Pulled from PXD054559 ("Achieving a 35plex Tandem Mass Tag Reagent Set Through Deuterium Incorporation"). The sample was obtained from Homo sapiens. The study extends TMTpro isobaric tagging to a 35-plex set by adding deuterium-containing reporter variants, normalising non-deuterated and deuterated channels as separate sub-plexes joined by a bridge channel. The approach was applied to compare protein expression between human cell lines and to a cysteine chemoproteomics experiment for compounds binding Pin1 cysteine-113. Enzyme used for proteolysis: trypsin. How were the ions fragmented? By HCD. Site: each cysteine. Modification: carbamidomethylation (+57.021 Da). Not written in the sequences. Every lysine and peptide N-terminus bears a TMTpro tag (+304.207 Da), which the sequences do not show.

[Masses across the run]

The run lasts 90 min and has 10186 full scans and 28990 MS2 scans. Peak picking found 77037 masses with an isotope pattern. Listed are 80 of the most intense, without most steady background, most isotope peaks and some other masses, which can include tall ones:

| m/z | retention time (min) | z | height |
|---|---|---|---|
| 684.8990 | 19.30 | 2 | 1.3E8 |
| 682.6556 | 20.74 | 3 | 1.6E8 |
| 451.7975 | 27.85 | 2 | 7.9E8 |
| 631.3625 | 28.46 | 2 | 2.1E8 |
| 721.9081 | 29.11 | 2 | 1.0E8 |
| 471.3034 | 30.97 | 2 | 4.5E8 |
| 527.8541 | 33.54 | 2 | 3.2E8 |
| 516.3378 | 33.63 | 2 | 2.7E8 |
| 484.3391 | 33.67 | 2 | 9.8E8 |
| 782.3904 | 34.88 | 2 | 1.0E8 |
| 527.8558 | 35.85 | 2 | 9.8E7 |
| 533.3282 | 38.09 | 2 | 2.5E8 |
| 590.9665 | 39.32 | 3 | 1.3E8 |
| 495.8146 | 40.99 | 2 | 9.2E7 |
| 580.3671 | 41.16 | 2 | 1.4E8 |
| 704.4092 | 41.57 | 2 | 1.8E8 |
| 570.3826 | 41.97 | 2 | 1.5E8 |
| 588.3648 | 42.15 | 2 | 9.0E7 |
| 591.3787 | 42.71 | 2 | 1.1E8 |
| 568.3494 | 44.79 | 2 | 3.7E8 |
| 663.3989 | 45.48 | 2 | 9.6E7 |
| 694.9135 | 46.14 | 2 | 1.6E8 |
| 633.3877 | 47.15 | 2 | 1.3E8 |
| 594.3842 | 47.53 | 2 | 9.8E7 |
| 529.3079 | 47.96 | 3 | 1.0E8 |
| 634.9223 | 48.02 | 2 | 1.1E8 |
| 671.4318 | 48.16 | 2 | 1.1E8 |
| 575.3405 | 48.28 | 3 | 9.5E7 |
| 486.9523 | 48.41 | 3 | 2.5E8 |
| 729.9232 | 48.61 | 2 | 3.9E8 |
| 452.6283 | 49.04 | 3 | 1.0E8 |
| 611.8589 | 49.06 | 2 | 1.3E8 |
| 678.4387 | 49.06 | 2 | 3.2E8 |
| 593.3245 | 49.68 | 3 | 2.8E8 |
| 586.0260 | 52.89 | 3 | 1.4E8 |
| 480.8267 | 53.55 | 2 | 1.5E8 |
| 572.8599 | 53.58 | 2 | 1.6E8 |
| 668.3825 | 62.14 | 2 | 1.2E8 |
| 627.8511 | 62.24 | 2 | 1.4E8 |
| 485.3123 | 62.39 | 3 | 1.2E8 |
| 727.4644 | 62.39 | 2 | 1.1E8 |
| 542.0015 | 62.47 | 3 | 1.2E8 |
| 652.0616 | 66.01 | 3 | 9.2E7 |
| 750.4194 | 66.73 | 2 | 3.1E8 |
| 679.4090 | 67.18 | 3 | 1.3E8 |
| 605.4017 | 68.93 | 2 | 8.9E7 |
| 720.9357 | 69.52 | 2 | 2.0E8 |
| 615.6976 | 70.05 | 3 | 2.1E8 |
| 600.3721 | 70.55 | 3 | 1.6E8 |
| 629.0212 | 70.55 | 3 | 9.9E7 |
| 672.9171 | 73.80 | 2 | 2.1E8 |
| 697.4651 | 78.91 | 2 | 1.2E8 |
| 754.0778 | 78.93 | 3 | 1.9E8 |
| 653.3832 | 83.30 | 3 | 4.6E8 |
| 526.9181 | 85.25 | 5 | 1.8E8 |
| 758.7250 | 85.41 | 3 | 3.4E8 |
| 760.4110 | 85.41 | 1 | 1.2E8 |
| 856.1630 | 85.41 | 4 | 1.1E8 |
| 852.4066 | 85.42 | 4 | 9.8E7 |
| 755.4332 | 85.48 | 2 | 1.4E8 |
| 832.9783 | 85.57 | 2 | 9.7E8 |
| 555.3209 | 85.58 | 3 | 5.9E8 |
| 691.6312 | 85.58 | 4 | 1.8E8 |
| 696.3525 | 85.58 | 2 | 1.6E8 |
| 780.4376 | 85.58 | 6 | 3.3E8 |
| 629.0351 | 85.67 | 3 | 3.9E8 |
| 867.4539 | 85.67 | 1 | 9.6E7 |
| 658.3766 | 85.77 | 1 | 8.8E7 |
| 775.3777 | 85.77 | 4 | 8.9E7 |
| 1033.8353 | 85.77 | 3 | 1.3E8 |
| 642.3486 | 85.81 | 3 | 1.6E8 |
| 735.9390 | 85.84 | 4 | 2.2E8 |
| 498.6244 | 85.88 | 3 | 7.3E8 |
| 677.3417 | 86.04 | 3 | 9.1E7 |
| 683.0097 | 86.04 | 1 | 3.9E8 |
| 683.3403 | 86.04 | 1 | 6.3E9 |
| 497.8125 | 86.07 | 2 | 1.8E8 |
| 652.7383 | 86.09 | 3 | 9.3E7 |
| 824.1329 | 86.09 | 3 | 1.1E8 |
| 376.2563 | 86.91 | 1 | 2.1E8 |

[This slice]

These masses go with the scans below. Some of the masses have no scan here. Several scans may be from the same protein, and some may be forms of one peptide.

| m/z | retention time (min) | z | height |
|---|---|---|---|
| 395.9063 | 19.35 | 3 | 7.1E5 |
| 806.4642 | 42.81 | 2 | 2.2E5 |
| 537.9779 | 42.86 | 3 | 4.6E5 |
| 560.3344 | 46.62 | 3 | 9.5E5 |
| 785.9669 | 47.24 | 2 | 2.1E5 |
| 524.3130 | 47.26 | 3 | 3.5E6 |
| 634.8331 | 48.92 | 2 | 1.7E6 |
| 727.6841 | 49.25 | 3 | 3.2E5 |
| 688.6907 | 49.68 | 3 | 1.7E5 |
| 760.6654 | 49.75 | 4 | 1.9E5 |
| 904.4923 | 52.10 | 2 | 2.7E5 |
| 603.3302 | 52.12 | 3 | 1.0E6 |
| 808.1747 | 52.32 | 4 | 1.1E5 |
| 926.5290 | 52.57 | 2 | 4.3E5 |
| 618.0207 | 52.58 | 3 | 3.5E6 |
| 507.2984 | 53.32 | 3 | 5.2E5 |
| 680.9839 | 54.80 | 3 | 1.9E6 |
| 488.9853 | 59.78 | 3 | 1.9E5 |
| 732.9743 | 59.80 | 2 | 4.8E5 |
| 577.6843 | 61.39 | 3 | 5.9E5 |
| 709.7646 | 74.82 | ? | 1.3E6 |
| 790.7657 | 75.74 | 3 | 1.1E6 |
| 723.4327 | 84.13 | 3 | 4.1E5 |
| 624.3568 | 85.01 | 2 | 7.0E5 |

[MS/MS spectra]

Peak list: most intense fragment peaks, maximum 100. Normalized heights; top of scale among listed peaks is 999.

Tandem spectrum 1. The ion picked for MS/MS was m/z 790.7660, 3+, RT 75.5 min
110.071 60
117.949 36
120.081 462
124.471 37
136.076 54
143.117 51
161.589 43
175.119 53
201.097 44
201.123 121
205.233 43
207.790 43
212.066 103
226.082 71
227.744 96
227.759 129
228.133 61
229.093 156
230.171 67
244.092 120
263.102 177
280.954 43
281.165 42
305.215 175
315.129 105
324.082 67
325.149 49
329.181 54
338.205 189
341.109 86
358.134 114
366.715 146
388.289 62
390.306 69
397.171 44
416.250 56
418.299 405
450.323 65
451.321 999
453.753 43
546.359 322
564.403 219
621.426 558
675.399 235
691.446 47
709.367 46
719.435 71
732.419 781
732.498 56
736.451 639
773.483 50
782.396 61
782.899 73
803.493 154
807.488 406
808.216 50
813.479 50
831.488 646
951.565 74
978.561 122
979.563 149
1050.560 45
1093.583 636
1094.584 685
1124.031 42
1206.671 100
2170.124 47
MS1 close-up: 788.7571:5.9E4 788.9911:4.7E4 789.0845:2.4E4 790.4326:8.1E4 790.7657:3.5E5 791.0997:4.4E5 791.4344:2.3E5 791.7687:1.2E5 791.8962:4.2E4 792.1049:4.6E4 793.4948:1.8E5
What each peak is: imm F (120.08), NN-CO internal (201.10), NE-H2O internal (226.08), IN internal (228.13), NN internal (229.09), NE internal (244.09), FD internal (263.10), tag ion (305.22), QEG internal (315.13), NNE internal (358.13), a1 (390.31), b1 (418.30), y1 (451.32), b2 (546.36), y2 (564.40), y3 (621.43), b3 (675.40), b4 (732.42), y4 (736.45), a5 (803.49), y5 (807.49), b5-H2O (813.48), b5 (831.49), b6 (978.56), b6 13C (979.56), b7 (1093.58), b7 13C (1094.58), b8 (1206.67)
Sequence: IQEGVFDINNEAN(deam)GIK [near certain]
Protein: Ras-related protein Rab-2A (RAB2A, P61019)

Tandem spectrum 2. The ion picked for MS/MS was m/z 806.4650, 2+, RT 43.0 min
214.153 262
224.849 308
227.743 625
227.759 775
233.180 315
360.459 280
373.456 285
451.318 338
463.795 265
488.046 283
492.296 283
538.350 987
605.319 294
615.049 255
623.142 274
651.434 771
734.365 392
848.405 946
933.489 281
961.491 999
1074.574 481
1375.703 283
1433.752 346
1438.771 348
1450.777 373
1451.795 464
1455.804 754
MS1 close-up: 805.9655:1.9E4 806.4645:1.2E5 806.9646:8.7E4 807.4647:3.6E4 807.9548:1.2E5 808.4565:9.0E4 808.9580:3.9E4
What each peak is: y1 (451.32), y2 (538.35), b3 (605.32), y3 (651.43), b4 (734.37), b5 (848.41), a6 (933.49), b6 (961.49), b7 (1074.57)
Sequence: EGNENLLSK [near certain]
Protein: Dual E2 ubiquitin-conjugating enzyme/E3 ubiquitin-protein ligase BIRC6 (BIRC6, Q9NR09)

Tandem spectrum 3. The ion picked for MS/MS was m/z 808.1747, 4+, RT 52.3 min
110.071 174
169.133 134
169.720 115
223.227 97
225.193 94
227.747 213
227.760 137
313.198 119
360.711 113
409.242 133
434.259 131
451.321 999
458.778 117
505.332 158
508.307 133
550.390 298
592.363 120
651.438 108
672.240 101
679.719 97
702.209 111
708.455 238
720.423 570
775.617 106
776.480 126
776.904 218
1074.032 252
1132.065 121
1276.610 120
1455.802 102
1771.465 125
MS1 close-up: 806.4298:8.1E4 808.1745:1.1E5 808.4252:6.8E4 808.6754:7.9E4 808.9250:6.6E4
What each peak is: imm H (110.07), y1 (451.32), b2 (505.33), y2 (550.39), b3 (592.36), y3 (651.44), y4 (708.46), b4 (720.42)
Sequence: LSSQPVVVESSHPYTDDTSTSGTVK [very likely]
Protein: E3 ubiquitin-protein ligase HERC2 (HERC2, O95714)

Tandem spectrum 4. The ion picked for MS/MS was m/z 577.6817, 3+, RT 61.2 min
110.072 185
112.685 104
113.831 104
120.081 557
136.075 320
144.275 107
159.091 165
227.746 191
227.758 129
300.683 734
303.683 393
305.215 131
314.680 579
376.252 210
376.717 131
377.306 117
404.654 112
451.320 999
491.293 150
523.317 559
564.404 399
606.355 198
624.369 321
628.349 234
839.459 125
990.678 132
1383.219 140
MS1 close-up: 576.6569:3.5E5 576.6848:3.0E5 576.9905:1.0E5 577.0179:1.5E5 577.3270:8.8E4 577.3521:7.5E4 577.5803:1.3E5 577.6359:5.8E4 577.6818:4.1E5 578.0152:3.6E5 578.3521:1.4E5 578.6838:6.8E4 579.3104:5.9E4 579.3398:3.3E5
What each peak is: imm F (120.08), tag ion (305.22), b1 (376.25), y1 (451.32), b2 (523.32), y2 (564.40), b3-H2O (606.36), b3 (624.37), b5 (839.46)
Sequence: AFTQSTNLIK [near certain]
Protein: Zinc finger protein 629 (ZNF629, Q9UEG4)

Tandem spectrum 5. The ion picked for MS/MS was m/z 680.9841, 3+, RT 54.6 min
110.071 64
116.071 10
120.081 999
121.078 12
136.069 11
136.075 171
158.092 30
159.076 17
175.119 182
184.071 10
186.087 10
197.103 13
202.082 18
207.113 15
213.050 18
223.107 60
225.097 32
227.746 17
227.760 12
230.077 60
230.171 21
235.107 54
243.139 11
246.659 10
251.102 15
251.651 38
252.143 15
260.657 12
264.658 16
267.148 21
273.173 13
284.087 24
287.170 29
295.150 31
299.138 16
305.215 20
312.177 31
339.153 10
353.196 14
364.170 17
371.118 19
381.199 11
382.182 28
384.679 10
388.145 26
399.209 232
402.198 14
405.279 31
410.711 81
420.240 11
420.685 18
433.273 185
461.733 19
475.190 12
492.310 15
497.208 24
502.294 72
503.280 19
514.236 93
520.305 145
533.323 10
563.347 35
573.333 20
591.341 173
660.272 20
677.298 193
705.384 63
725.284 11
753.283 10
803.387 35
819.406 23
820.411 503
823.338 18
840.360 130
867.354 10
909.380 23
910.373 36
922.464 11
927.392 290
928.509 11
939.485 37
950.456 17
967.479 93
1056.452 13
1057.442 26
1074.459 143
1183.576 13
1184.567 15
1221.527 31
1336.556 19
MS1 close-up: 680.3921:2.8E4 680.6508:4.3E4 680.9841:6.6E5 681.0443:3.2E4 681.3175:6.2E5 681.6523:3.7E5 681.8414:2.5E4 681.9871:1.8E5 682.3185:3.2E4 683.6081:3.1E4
What each peak is: imm H (110.07), imm F (120.08), imm Y (136.08), y1-NH3 (158.09), SA internal (159.08), y1 (175.12), AN internal (186.09), SH-CO internal (197.10), ND-CO internal (202.08), FS-CO internal (207.11), SY-CO internal (223.11), SH internal (225.10), ND internal (230.08), FS internal (235.11), SY internal (251.10), y2-NH3 (295.15), tag ion (305.22), y2 (312.18), y5++ (339.15), y3-H2O (381.20), y3-NH3 (382.18), SAND internal (388.15), y3 (399.21), a1 (405.28), y6++ (420.69), b1 (433.27), a2 (492.31), y4-NH3 (497.21), b2-H2O (502.29), b2-NH3 (503.28), y4 (514.24), b2 (520.31), a3 (563.35), b3-H2O (573.33), b3 (591.34), y5-NH3 (660.27), y5 (677.30), b4 (705.38), b5-NH3 (803.39), b5 (820.41), y6-NH3 (823.34), y6 (840.36), y7-H2O (909.38), y7-NH3 (910.37), y7 (927.39), a6 (939.49), b6-NH3 (950.46), b6 (967.48), y8-H2O (1056.45), y8-NH3 (1057.44), y8 (1074.46), b8-H2O (1183.58), y9 (1221.53), y10 (1336.56)
Sequence: QSANDFFSYYDSHR [near certain]
Protein: Nuclear pore complex protein Nup205 (NUP205, Q92621)

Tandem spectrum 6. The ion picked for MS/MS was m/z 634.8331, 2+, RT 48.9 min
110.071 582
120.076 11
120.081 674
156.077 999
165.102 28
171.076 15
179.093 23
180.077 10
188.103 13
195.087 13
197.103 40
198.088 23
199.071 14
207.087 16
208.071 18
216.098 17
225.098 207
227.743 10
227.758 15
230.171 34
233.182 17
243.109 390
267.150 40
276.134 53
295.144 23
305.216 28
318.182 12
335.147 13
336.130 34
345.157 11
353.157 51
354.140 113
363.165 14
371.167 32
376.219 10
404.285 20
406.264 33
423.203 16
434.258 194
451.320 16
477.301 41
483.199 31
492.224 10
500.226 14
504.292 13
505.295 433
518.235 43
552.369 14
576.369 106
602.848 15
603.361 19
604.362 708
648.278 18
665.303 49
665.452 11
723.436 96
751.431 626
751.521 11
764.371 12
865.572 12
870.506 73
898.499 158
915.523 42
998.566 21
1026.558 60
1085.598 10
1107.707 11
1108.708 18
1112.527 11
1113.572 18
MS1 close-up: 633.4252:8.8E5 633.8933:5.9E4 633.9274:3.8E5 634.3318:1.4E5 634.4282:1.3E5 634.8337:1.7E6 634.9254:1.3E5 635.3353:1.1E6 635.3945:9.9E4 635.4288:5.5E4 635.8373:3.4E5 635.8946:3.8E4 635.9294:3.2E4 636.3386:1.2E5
What each peak is: imm H (110.07), imm F (120.08), y1 (156.08), QS-CO internal (188.10), QS-H2O internal (198.09), QS internal (216.10), y2-H2O (225.10), y2 (243.11), FF-CO internal (267.15), FQ internal (276.13), FF internal (295.14), tag ion (305.22), AVF internal (318.18), FQS-H2O internal (345.16), y3-H2O (353.16), y3-NH3 (354.14), FQS internal (363.17), y3 (371.17), a1 (406.26), FFQ internal (423.20), b1 (434.26), a2 (477.30), y4-H2O (500.23), b2 (505.30), y4 (518.24), a3 (576.37), b3 (604.36), y5-NH3 (648.28), y5 (665.30), a4 (723.44), b4 (751.43), y6 (764.37), a5 (870.51), b5 (898.50), a6 (998.57), b6 (1026.56)
Sequence: EAVFFQSH [near certain]
Protein: DNA-directed RNA polymerase II subunit RPB9 (POLR2I, P36954)

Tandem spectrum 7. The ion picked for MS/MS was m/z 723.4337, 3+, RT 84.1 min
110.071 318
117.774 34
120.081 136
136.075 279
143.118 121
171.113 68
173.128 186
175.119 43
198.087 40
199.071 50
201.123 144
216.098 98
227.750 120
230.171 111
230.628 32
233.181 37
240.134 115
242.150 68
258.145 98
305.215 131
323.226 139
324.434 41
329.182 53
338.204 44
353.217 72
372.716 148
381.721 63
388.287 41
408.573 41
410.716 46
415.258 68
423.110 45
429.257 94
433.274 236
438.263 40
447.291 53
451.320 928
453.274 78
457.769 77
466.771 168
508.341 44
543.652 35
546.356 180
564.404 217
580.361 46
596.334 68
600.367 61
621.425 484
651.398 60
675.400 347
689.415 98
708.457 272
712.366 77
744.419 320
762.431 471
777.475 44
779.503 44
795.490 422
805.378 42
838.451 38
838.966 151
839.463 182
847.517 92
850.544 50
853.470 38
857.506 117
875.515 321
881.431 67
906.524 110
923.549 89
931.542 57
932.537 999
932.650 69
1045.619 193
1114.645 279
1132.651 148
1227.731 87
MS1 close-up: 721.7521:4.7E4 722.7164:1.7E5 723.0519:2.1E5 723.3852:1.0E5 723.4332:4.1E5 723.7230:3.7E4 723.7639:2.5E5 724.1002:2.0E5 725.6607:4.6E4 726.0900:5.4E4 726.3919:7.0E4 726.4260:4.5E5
What each peak is: LG-CO internal (143.12), LG internal (171.11), SL-CO internal (173.13), QS-H2O internal (198.09), SL internal (201.12), QS internal (216.10), SLG-H2O internal (240.13), LQ internal (242.15), SLG internal (258.15), tag ion (305.22), SLQ internal (329.18), b1 (433.27), y1 (451.32), y6-H2O++ (453.27), b2 (546.36), y2 (564.40), y3 (621.43), b3 (675.40), y4 (708.46), b4-H2O (744.42), b4 (762.43), y5-H2O (777.48), y5 (795.49), a5 (847.52), b5-H2O (857.51), b5 (875.52), y6-NH3 (906.52), y6 (923.55), b6 (932.54), b7 (1045.62), b8-H2O (1114.65), b8 (1132.65), b9-H2O (1227.73)
Sequence: QLESLGISLQSSGIK [near certain]
Protein: Kinesin-like protein KIF13B (KIF13B, Q9NQT8)

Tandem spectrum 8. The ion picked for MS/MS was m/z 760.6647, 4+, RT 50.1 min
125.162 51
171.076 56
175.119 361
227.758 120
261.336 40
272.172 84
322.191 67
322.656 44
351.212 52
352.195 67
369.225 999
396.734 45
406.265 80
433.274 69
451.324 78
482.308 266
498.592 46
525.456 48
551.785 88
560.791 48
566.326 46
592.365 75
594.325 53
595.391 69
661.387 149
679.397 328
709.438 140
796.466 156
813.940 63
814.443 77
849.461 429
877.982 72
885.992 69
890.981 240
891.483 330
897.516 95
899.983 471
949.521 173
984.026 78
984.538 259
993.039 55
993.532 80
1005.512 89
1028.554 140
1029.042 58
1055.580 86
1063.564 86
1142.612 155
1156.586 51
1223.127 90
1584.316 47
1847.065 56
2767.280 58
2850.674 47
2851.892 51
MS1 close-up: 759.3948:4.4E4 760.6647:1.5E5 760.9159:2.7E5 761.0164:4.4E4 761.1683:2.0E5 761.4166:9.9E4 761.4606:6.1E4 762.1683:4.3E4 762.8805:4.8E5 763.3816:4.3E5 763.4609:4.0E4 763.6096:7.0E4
What each peak is: y1 (175.12), y2 (272.17), y3-H2O (351.21), y3-NH3 (352.20), y3 (369.23), b1 (406.27), y4 (482.31), b3 (592.37), y5 (595.39), b4-H2O (661.39), b4 (679.40), y6 (709.44), y7 (796.47), b14++ (813.94), b14++ 13C (814.44), b15++ (849.46), b16-H2O++ (890.98), b16-NH3++ (891.48), y8 (897.52), b16++ (899.98), b17++ (949.52), b18-H2O++ (984.03), y9 (984.54), b18++ (993.04), b18++ 13C (993.53), b19++ (1028.55), y10 (1055.58), b20-NH3++ (1063.56), y11 (1142.61), b23++ (1223.13)
Sequence: TVSSPPTSPRPGSAATVSASTSNIIPPR [near certain]
Protein: Signal recognition particle subunit SRP72 (SRP72, O76094)

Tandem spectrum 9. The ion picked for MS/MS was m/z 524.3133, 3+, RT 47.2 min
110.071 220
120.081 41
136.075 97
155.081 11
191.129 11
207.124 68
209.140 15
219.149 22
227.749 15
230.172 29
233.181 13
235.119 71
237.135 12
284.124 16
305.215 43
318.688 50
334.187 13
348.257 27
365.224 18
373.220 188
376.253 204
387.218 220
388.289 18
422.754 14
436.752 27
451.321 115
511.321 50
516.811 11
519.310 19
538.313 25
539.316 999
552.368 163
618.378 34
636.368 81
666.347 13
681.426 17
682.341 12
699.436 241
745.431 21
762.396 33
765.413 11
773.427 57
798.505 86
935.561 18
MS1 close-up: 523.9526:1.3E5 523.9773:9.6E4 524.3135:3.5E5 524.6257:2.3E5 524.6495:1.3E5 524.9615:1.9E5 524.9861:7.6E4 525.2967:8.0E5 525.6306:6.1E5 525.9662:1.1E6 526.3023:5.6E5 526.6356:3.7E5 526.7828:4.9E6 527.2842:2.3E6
What each peak is: imm H (110.07), imm F (120.08), imm Y (136.08), PH-CO internal (207.12), HV-CO internal (209.14), PH internal (235.12), HV internal (237.14), tag ion (305.22), PHV internal (334.19), a1 (348.26), b1 (376.25), b4++ (387.22), b5++ (436.75), y1 (451.32), a2 (511.32), y6++ (516.81), b2 (539.32), y2 (552.37), b3 (636.37), y3-H2O (681.43), y3 (699.44), a4 (745.43), b4 (773.43), y4 (798.51), y5 (935.56)
Sequence: AYPHVFTK [near certain]
Protein: Cytochrome b-c1 complex subunit 8 (UQCRQ, O14949)

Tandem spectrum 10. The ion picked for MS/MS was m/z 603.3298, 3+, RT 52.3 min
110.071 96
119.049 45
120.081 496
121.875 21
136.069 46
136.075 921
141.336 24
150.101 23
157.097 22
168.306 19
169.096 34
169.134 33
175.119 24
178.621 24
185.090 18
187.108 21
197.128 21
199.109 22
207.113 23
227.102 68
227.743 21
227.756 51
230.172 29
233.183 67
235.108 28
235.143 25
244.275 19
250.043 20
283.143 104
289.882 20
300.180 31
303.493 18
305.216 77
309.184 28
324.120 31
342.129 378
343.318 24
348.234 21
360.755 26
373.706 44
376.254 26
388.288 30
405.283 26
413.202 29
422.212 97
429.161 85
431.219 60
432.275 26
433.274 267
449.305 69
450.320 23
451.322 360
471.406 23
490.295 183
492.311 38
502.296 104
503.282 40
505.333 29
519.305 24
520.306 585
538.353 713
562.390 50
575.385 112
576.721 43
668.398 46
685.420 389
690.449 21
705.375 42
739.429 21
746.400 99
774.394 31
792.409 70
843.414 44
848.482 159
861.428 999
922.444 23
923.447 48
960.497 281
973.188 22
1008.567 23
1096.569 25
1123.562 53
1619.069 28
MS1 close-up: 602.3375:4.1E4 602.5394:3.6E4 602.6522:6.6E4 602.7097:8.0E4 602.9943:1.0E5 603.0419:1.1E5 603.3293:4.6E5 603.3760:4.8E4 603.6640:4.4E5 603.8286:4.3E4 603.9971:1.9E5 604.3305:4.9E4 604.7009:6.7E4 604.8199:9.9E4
What each peak is: imm F (120.08), imm Y (136.08), SP-CO internal (157.10), SP internal (185.09), PE-CO internal (199.11), FS-CO internal (207.11), PE internal (227.10), FS internal (235.11), tag ion (305.22), PED-H2O internal (324.12), PED internal (342.13), a1 (405.28), SPED internal (429.16), b1 (433.27), y1 (451.32), a2 (492.31), b2-H2O (502.30), b2-NH3 (503.28), b2 (520.31), y2 (538.35), y3-NH3 (668.40), y3 (685.42), b4 (746.40), b5-H2O (843.41), y4 (848.48), b5 (861.43), b6 (960.50), b7 (1123.56)
Sequence: QSPEDVYFSK [near certain]
Protein: Ephrin type-A receptor 2 (EPHA2, P29317)

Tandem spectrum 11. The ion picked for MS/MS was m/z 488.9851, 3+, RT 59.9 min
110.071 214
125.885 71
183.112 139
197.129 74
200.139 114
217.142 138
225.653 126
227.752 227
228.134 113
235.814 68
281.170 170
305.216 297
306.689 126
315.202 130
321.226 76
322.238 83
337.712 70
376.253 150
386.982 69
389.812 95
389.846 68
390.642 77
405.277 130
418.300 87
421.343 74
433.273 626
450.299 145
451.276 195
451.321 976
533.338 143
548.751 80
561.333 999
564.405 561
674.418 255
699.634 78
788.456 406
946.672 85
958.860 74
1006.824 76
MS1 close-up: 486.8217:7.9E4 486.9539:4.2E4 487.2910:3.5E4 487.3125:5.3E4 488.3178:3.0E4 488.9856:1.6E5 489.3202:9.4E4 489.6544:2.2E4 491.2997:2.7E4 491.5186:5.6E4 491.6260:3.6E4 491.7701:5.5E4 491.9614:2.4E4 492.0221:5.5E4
What each peak is: LN-CO internal (200.14), LN internal (228.13), tag ion (305.22), a1 (405.28), b1 (433.27), y1 (451.32), a2 (533.34), b2 (561.33), y2 (564.41), b3 (674.42), b4 (788.46)
Sequence: QQLNLLK [near certain]
Protein: Dual E2 ubiquitin-conjugating enzyme/E3 ubiquitin-protein ligase BIRC6 (BIRC6, Q9NR09)

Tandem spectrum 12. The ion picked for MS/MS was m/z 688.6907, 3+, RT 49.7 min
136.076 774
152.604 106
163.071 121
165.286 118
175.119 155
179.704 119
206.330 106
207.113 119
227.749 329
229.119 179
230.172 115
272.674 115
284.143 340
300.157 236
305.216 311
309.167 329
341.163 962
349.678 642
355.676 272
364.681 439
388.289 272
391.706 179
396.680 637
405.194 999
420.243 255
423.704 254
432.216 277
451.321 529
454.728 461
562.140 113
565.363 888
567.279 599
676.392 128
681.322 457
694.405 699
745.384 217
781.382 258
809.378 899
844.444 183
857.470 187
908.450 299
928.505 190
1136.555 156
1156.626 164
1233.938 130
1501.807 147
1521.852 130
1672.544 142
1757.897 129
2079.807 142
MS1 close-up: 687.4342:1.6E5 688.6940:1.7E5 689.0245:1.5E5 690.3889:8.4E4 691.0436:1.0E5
What each peak is: imm Y (136.08), LDA internal (300.16), tag ion (305.22), b1 (420.24), y1 (451.32), y2 (565.36), b2 (567.28), y3-H2O (676.39), b3 (681.32), y3 (694.41), b4-CH4SO (745.38), a4 (781.38), b4 (809.38), b5-CH4SO (844.44), y4 (857.47), b5 (908.45), y5 (928.51), b7 (1136.56), y7 (1156.63)
Sequence: DM(ox)NQVLDAYENK [near certain]
Protein: Tryptophan--tRNA ligase, cytoplasmic (WARS1, P23381)

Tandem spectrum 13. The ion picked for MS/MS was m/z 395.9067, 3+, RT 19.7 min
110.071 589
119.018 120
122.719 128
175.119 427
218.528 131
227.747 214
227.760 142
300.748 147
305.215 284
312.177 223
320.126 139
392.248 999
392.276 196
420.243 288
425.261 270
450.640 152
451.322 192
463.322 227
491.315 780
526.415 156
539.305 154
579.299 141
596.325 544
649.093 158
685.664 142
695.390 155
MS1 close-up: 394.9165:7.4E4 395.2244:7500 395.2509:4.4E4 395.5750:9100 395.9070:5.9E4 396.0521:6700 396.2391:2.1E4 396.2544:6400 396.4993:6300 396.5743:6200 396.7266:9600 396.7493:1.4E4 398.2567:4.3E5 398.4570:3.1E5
What each peak is: imm H (110.07), y1 (175.12), tag ion (305.22), y2 (312.18), b1 (392.25), y3 (425.26), a2 (463.32), b2 (491.32), y4 (539.31), y5-NH3 (579.30), y5 (596.33), y6 (695.39)
Sequence: SVVGNLHR [near certain]
Protein: 28S rRNA (cytosine(4447)-C(5))-methyltransferase (NOP2, P46087)

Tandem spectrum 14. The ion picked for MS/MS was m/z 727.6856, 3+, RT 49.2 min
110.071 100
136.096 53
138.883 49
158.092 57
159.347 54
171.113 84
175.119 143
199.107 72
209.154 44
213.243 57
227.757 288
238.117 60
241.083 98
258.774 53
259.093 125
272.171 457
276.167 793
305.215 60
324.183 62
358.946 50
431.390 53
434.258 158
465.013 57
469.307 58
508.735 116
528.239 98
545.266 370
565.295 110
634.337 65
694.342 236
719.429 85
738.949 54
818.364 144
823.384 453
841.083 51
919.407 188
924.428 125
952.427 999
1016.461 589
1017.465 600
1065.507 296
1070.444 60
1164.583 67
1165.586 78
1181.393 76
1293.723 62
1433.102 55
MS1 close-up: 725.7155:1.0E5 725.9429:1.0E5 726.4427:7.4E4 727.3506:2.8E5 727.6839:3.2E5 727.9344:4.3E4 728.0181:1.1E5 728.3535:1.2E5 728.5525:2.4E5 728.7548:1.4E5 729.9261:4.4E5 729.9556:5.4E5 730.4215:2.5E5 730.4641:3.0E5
What each peak is: y1-NH3 (158.09), PT-CO internal (171.11), y1 (175.12), PT internal (199.11), EE-H2O internal (241.08), EE internal (259.09), y2 (276.17), tag ion (305.22), b1 (434.26), y10++ (508.74), y5-NH3 (528.24), y5 (545.27), b2 (565.30), b3 (694.34), y8 (818.36), b4 (823.38), y9 (919.41), a5 (924.43), b5 (952.43), y10 (1016.46), y10 13C (1017.47), b6 (1065.51), b7 (1164.58), b7 13C (1165.59)
Sequence: EMEEELVPTGSEPGDTR via the M+1 peak [near certain]
Protein: 182 kDa tankyrase-1-binding protein (TNKS1BP1, Q9C0C2)

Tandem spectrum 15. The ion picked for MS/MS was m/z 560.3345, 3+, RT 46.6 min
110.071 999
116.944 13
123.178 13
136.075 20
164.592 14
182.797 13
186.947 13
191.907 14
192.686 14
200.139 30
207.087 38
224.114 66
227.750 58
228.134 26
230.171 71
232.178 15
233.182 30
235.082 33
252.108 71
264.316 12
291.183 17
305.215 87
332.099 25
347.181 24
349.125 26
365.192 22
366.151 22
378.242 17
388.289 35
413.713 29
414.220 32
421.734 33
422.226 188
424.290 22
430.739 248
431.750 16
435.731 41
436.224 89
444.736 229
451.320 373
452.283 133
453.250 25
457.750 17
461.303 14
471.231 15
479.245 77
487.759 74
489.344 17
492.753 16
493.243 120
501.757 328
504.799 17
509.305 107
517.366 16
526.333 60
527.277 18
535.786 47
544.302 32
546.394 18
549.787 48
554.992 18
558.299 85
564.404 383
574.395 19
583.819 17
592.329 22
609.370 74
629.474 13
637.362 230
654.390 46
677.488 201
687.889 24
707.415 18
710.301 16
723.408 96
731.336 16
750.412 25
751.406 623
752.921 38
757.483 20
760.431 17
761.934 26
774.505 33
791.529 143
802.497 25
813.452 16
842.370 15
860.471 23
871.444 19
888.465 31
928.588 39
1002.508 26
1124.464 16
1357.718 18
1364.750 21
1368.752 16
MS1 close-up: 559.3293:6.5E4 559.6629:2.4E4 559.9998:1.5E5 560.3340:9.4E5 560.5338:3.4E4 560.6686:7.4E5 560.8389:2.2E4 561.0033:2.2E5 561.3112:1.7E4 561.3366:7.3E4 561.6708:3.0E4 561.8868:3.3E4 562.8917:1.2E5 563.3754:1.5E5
What each peak is: imm H (110.07), NL-CO internal (200.14), NH-CO internal (224.11), NL internal (228.13), NH internal (252.11), tag ion (305.22), HNL internal (365.19), NHN internal (366.15), a1 (424.29), b5-H2O++ (435.73), b5-NH3++ (436.22), b5++ (444.74), y1 (451.32), b1 (452.28), b6-H2O++ (492.75), b6-NH3++ (493.24), b6++ (501.76), b2 (509.31), y2-H2O (546.39), b7-NH3++ (549.79), b7++ (558.30), y2 (564.40), a3 (609.37), b3 (637.36), y3 (677.49), a4 (723.41), b4 (751.41), y4-NH3 (774.51), y4 (791.53), a5 (860.47), b5-NH3 (871.44), b5 (888.47), y5 (928.59), b6 (1002.51)
Sequence: FGQNHNLLK [near certain]
Protein: Zinc finger protein 629 (ZNF629, Q9UEG4)

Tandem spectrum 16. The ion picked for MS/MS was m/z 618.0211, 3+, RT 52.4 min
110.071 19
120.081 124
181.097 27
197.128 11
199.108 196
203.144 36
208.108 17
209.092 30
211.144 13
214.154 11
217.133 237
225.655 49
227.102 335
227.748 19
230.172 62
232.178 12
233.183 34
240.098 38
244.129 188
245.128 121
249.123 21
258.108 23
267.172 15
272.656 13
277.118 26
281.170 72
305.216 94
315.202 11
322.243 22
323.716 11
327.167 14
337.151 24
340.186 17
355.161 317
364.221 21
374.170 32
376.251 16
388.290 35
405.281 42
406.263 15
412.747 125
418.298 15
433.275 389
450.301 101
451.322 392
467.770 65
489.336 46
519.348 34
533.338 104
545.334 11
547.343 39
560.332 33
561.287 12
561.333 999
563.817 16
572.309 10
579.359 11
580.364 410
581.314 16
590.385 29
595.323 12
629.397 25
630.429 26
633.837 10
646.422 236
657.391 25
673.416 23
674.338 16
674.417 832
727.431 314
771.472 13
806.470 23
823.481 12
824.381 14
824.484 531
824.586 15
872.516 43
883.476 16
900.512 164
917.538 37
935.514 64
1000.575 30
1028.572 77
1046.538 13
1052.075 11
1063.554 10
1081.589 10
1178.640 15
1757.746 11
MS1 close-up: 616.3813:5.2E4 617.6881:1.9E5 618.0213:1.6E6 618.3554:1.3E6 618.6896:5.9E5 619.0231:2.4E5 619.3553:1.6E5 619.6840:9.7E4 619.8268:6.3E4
What each peak is: imm F (120.08), PE-CO internal (199.11), PE-H2O internal (209.09), LP internal (211.14), PF-CO internal (217.13), PE internal (227.10), EQ-H2O internal (240.10), PF internal (245.13), FE-CO internal (249.12), EQ internal (258.11), FE internal (277.12), tag ion (305.22), PEQ-H2O internal (337.15), LPE internal (340.19), PEQ internal (355.16), y3++ (364.22), PFE internal (374.17), a1 (405.28), y4++ (412.75), b1 (433.28), y1 (451.32), y5-H2O++ (467.77), a2 (533.34), b2 (561.33), y2 (580.36), y7-NH3++ (581.31), a3 (646.42), b3-NH3 (657.39), b3 (674.42), y3 (727.43), b4 (771.47), y4-H2O (806.47), y4 (824.48), a5 (872.52), b5 (900.51), y5-NH3 (935.51), a6 (1000.58), b6 (1028.57), y6 (1081.59), y7 (1178.64)
Sequence: QQLPEQPFEK [near certain]
Protein: 28S rRNA (cytosine(4447)-C(5))-methyltransferase (NOP2, P46087)

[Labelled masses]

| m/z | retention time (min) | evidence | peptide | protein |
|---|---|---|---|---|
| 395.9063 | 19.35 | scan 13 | SVVGNLHR | NOP2 |
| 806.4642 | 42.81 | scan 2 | EGNENLLSK | BIRC6 |
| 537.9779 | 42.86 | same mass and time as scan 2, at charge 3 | EGNENLLSK | BIRC6 |
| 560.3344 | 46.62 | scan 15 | FGQNHNLLK | ZNF629 |
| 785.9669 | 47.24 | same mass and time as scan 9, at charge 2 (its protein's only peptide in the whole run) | AYPHVFTK | UQCRQ (rests on one peptide) |
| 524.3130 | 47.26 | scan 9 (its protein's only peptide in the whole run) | AYPHVFTK | UQCRQ (rests on one peptide) |
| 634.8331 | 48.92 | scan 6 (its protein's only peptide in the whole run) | EAVFFQSH | POLR2I (rests on one peptide) |
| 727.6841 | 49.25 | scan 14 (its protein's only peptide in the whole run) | EMEEELVPTGSEPGDTR via the M+1 peak | TNKS1BP1 (rests on one peptide) |
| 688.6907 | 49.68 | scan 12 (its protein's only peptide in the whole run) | DM(ox)NQVLDAYENK | WARS1 (rests on one peptide) |
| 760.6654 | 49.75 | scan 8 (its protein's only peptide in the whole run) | TVSSPPTSPRPGSAATVSASTSNIIPPR | SRP72 (rests on one peptide) |
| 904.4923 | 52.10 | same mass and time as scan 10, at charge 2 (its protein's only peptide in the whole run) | QSPEDVYFSK | EPHA2 (rests on one peptide) |
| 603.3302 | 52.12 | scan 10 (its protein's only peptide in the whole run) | QSPEDVYFSK | EPHA2 (rests on one peptide) |
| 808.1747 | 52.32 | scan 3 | LSSQPVVVESSHPYTDDTSTSGTVK | HERC2 |
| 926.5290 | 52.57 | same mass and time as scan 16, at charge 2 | QQLPEQPFEK | NOP2 |
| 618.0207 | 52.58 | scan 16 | QQLPEQPFEK | NOP2 |
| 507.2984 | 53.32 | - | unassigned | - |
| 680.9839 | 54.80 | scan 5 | QSANDFFSYYDSHR | NUP205 |
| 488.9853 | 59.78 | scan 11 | QQLNLLK | BIRC6 |
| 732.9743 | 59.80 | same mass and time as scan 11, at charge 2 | QQLNLLK | BIRC6 |
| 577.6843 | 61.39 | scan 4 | AFTQSTNLIK | ZNF629 |
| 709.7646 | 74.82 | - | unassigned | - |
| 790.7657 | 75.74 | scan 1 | IQEGVFDINNEAN(deam)GIK | RAB2A |
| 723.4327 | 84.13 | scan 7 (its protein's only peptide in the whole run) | QLESLGISLQSSGIK | KIF13B (rests on one peptide) |
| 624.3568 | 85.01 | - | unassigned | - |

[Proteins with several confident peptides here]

- Scans 2 and 11: 2 peptides of Dual E2 ubiquitin-conjugating enzyme/E3 ubiquitin-protein ligase BIRC6 (BIRC6, Q9NR09). These scans cover residues 1372-1380 and 2240-2246 of its 4857 residues.
- Scans 4 and 15: 2 peptides of Zinc finger protein 629 (ZNF629, Q9UEG4). These scans cover residues 242-251 and 299-307 of its 869 residues.
- Scans 13 and 16: 2 peptides of 28S rRNA (cytosine(4447)-C(5))-methyltransferase (NOP2, P46087). These scans cover residues 424-431 and 758-767 of its 812 residues.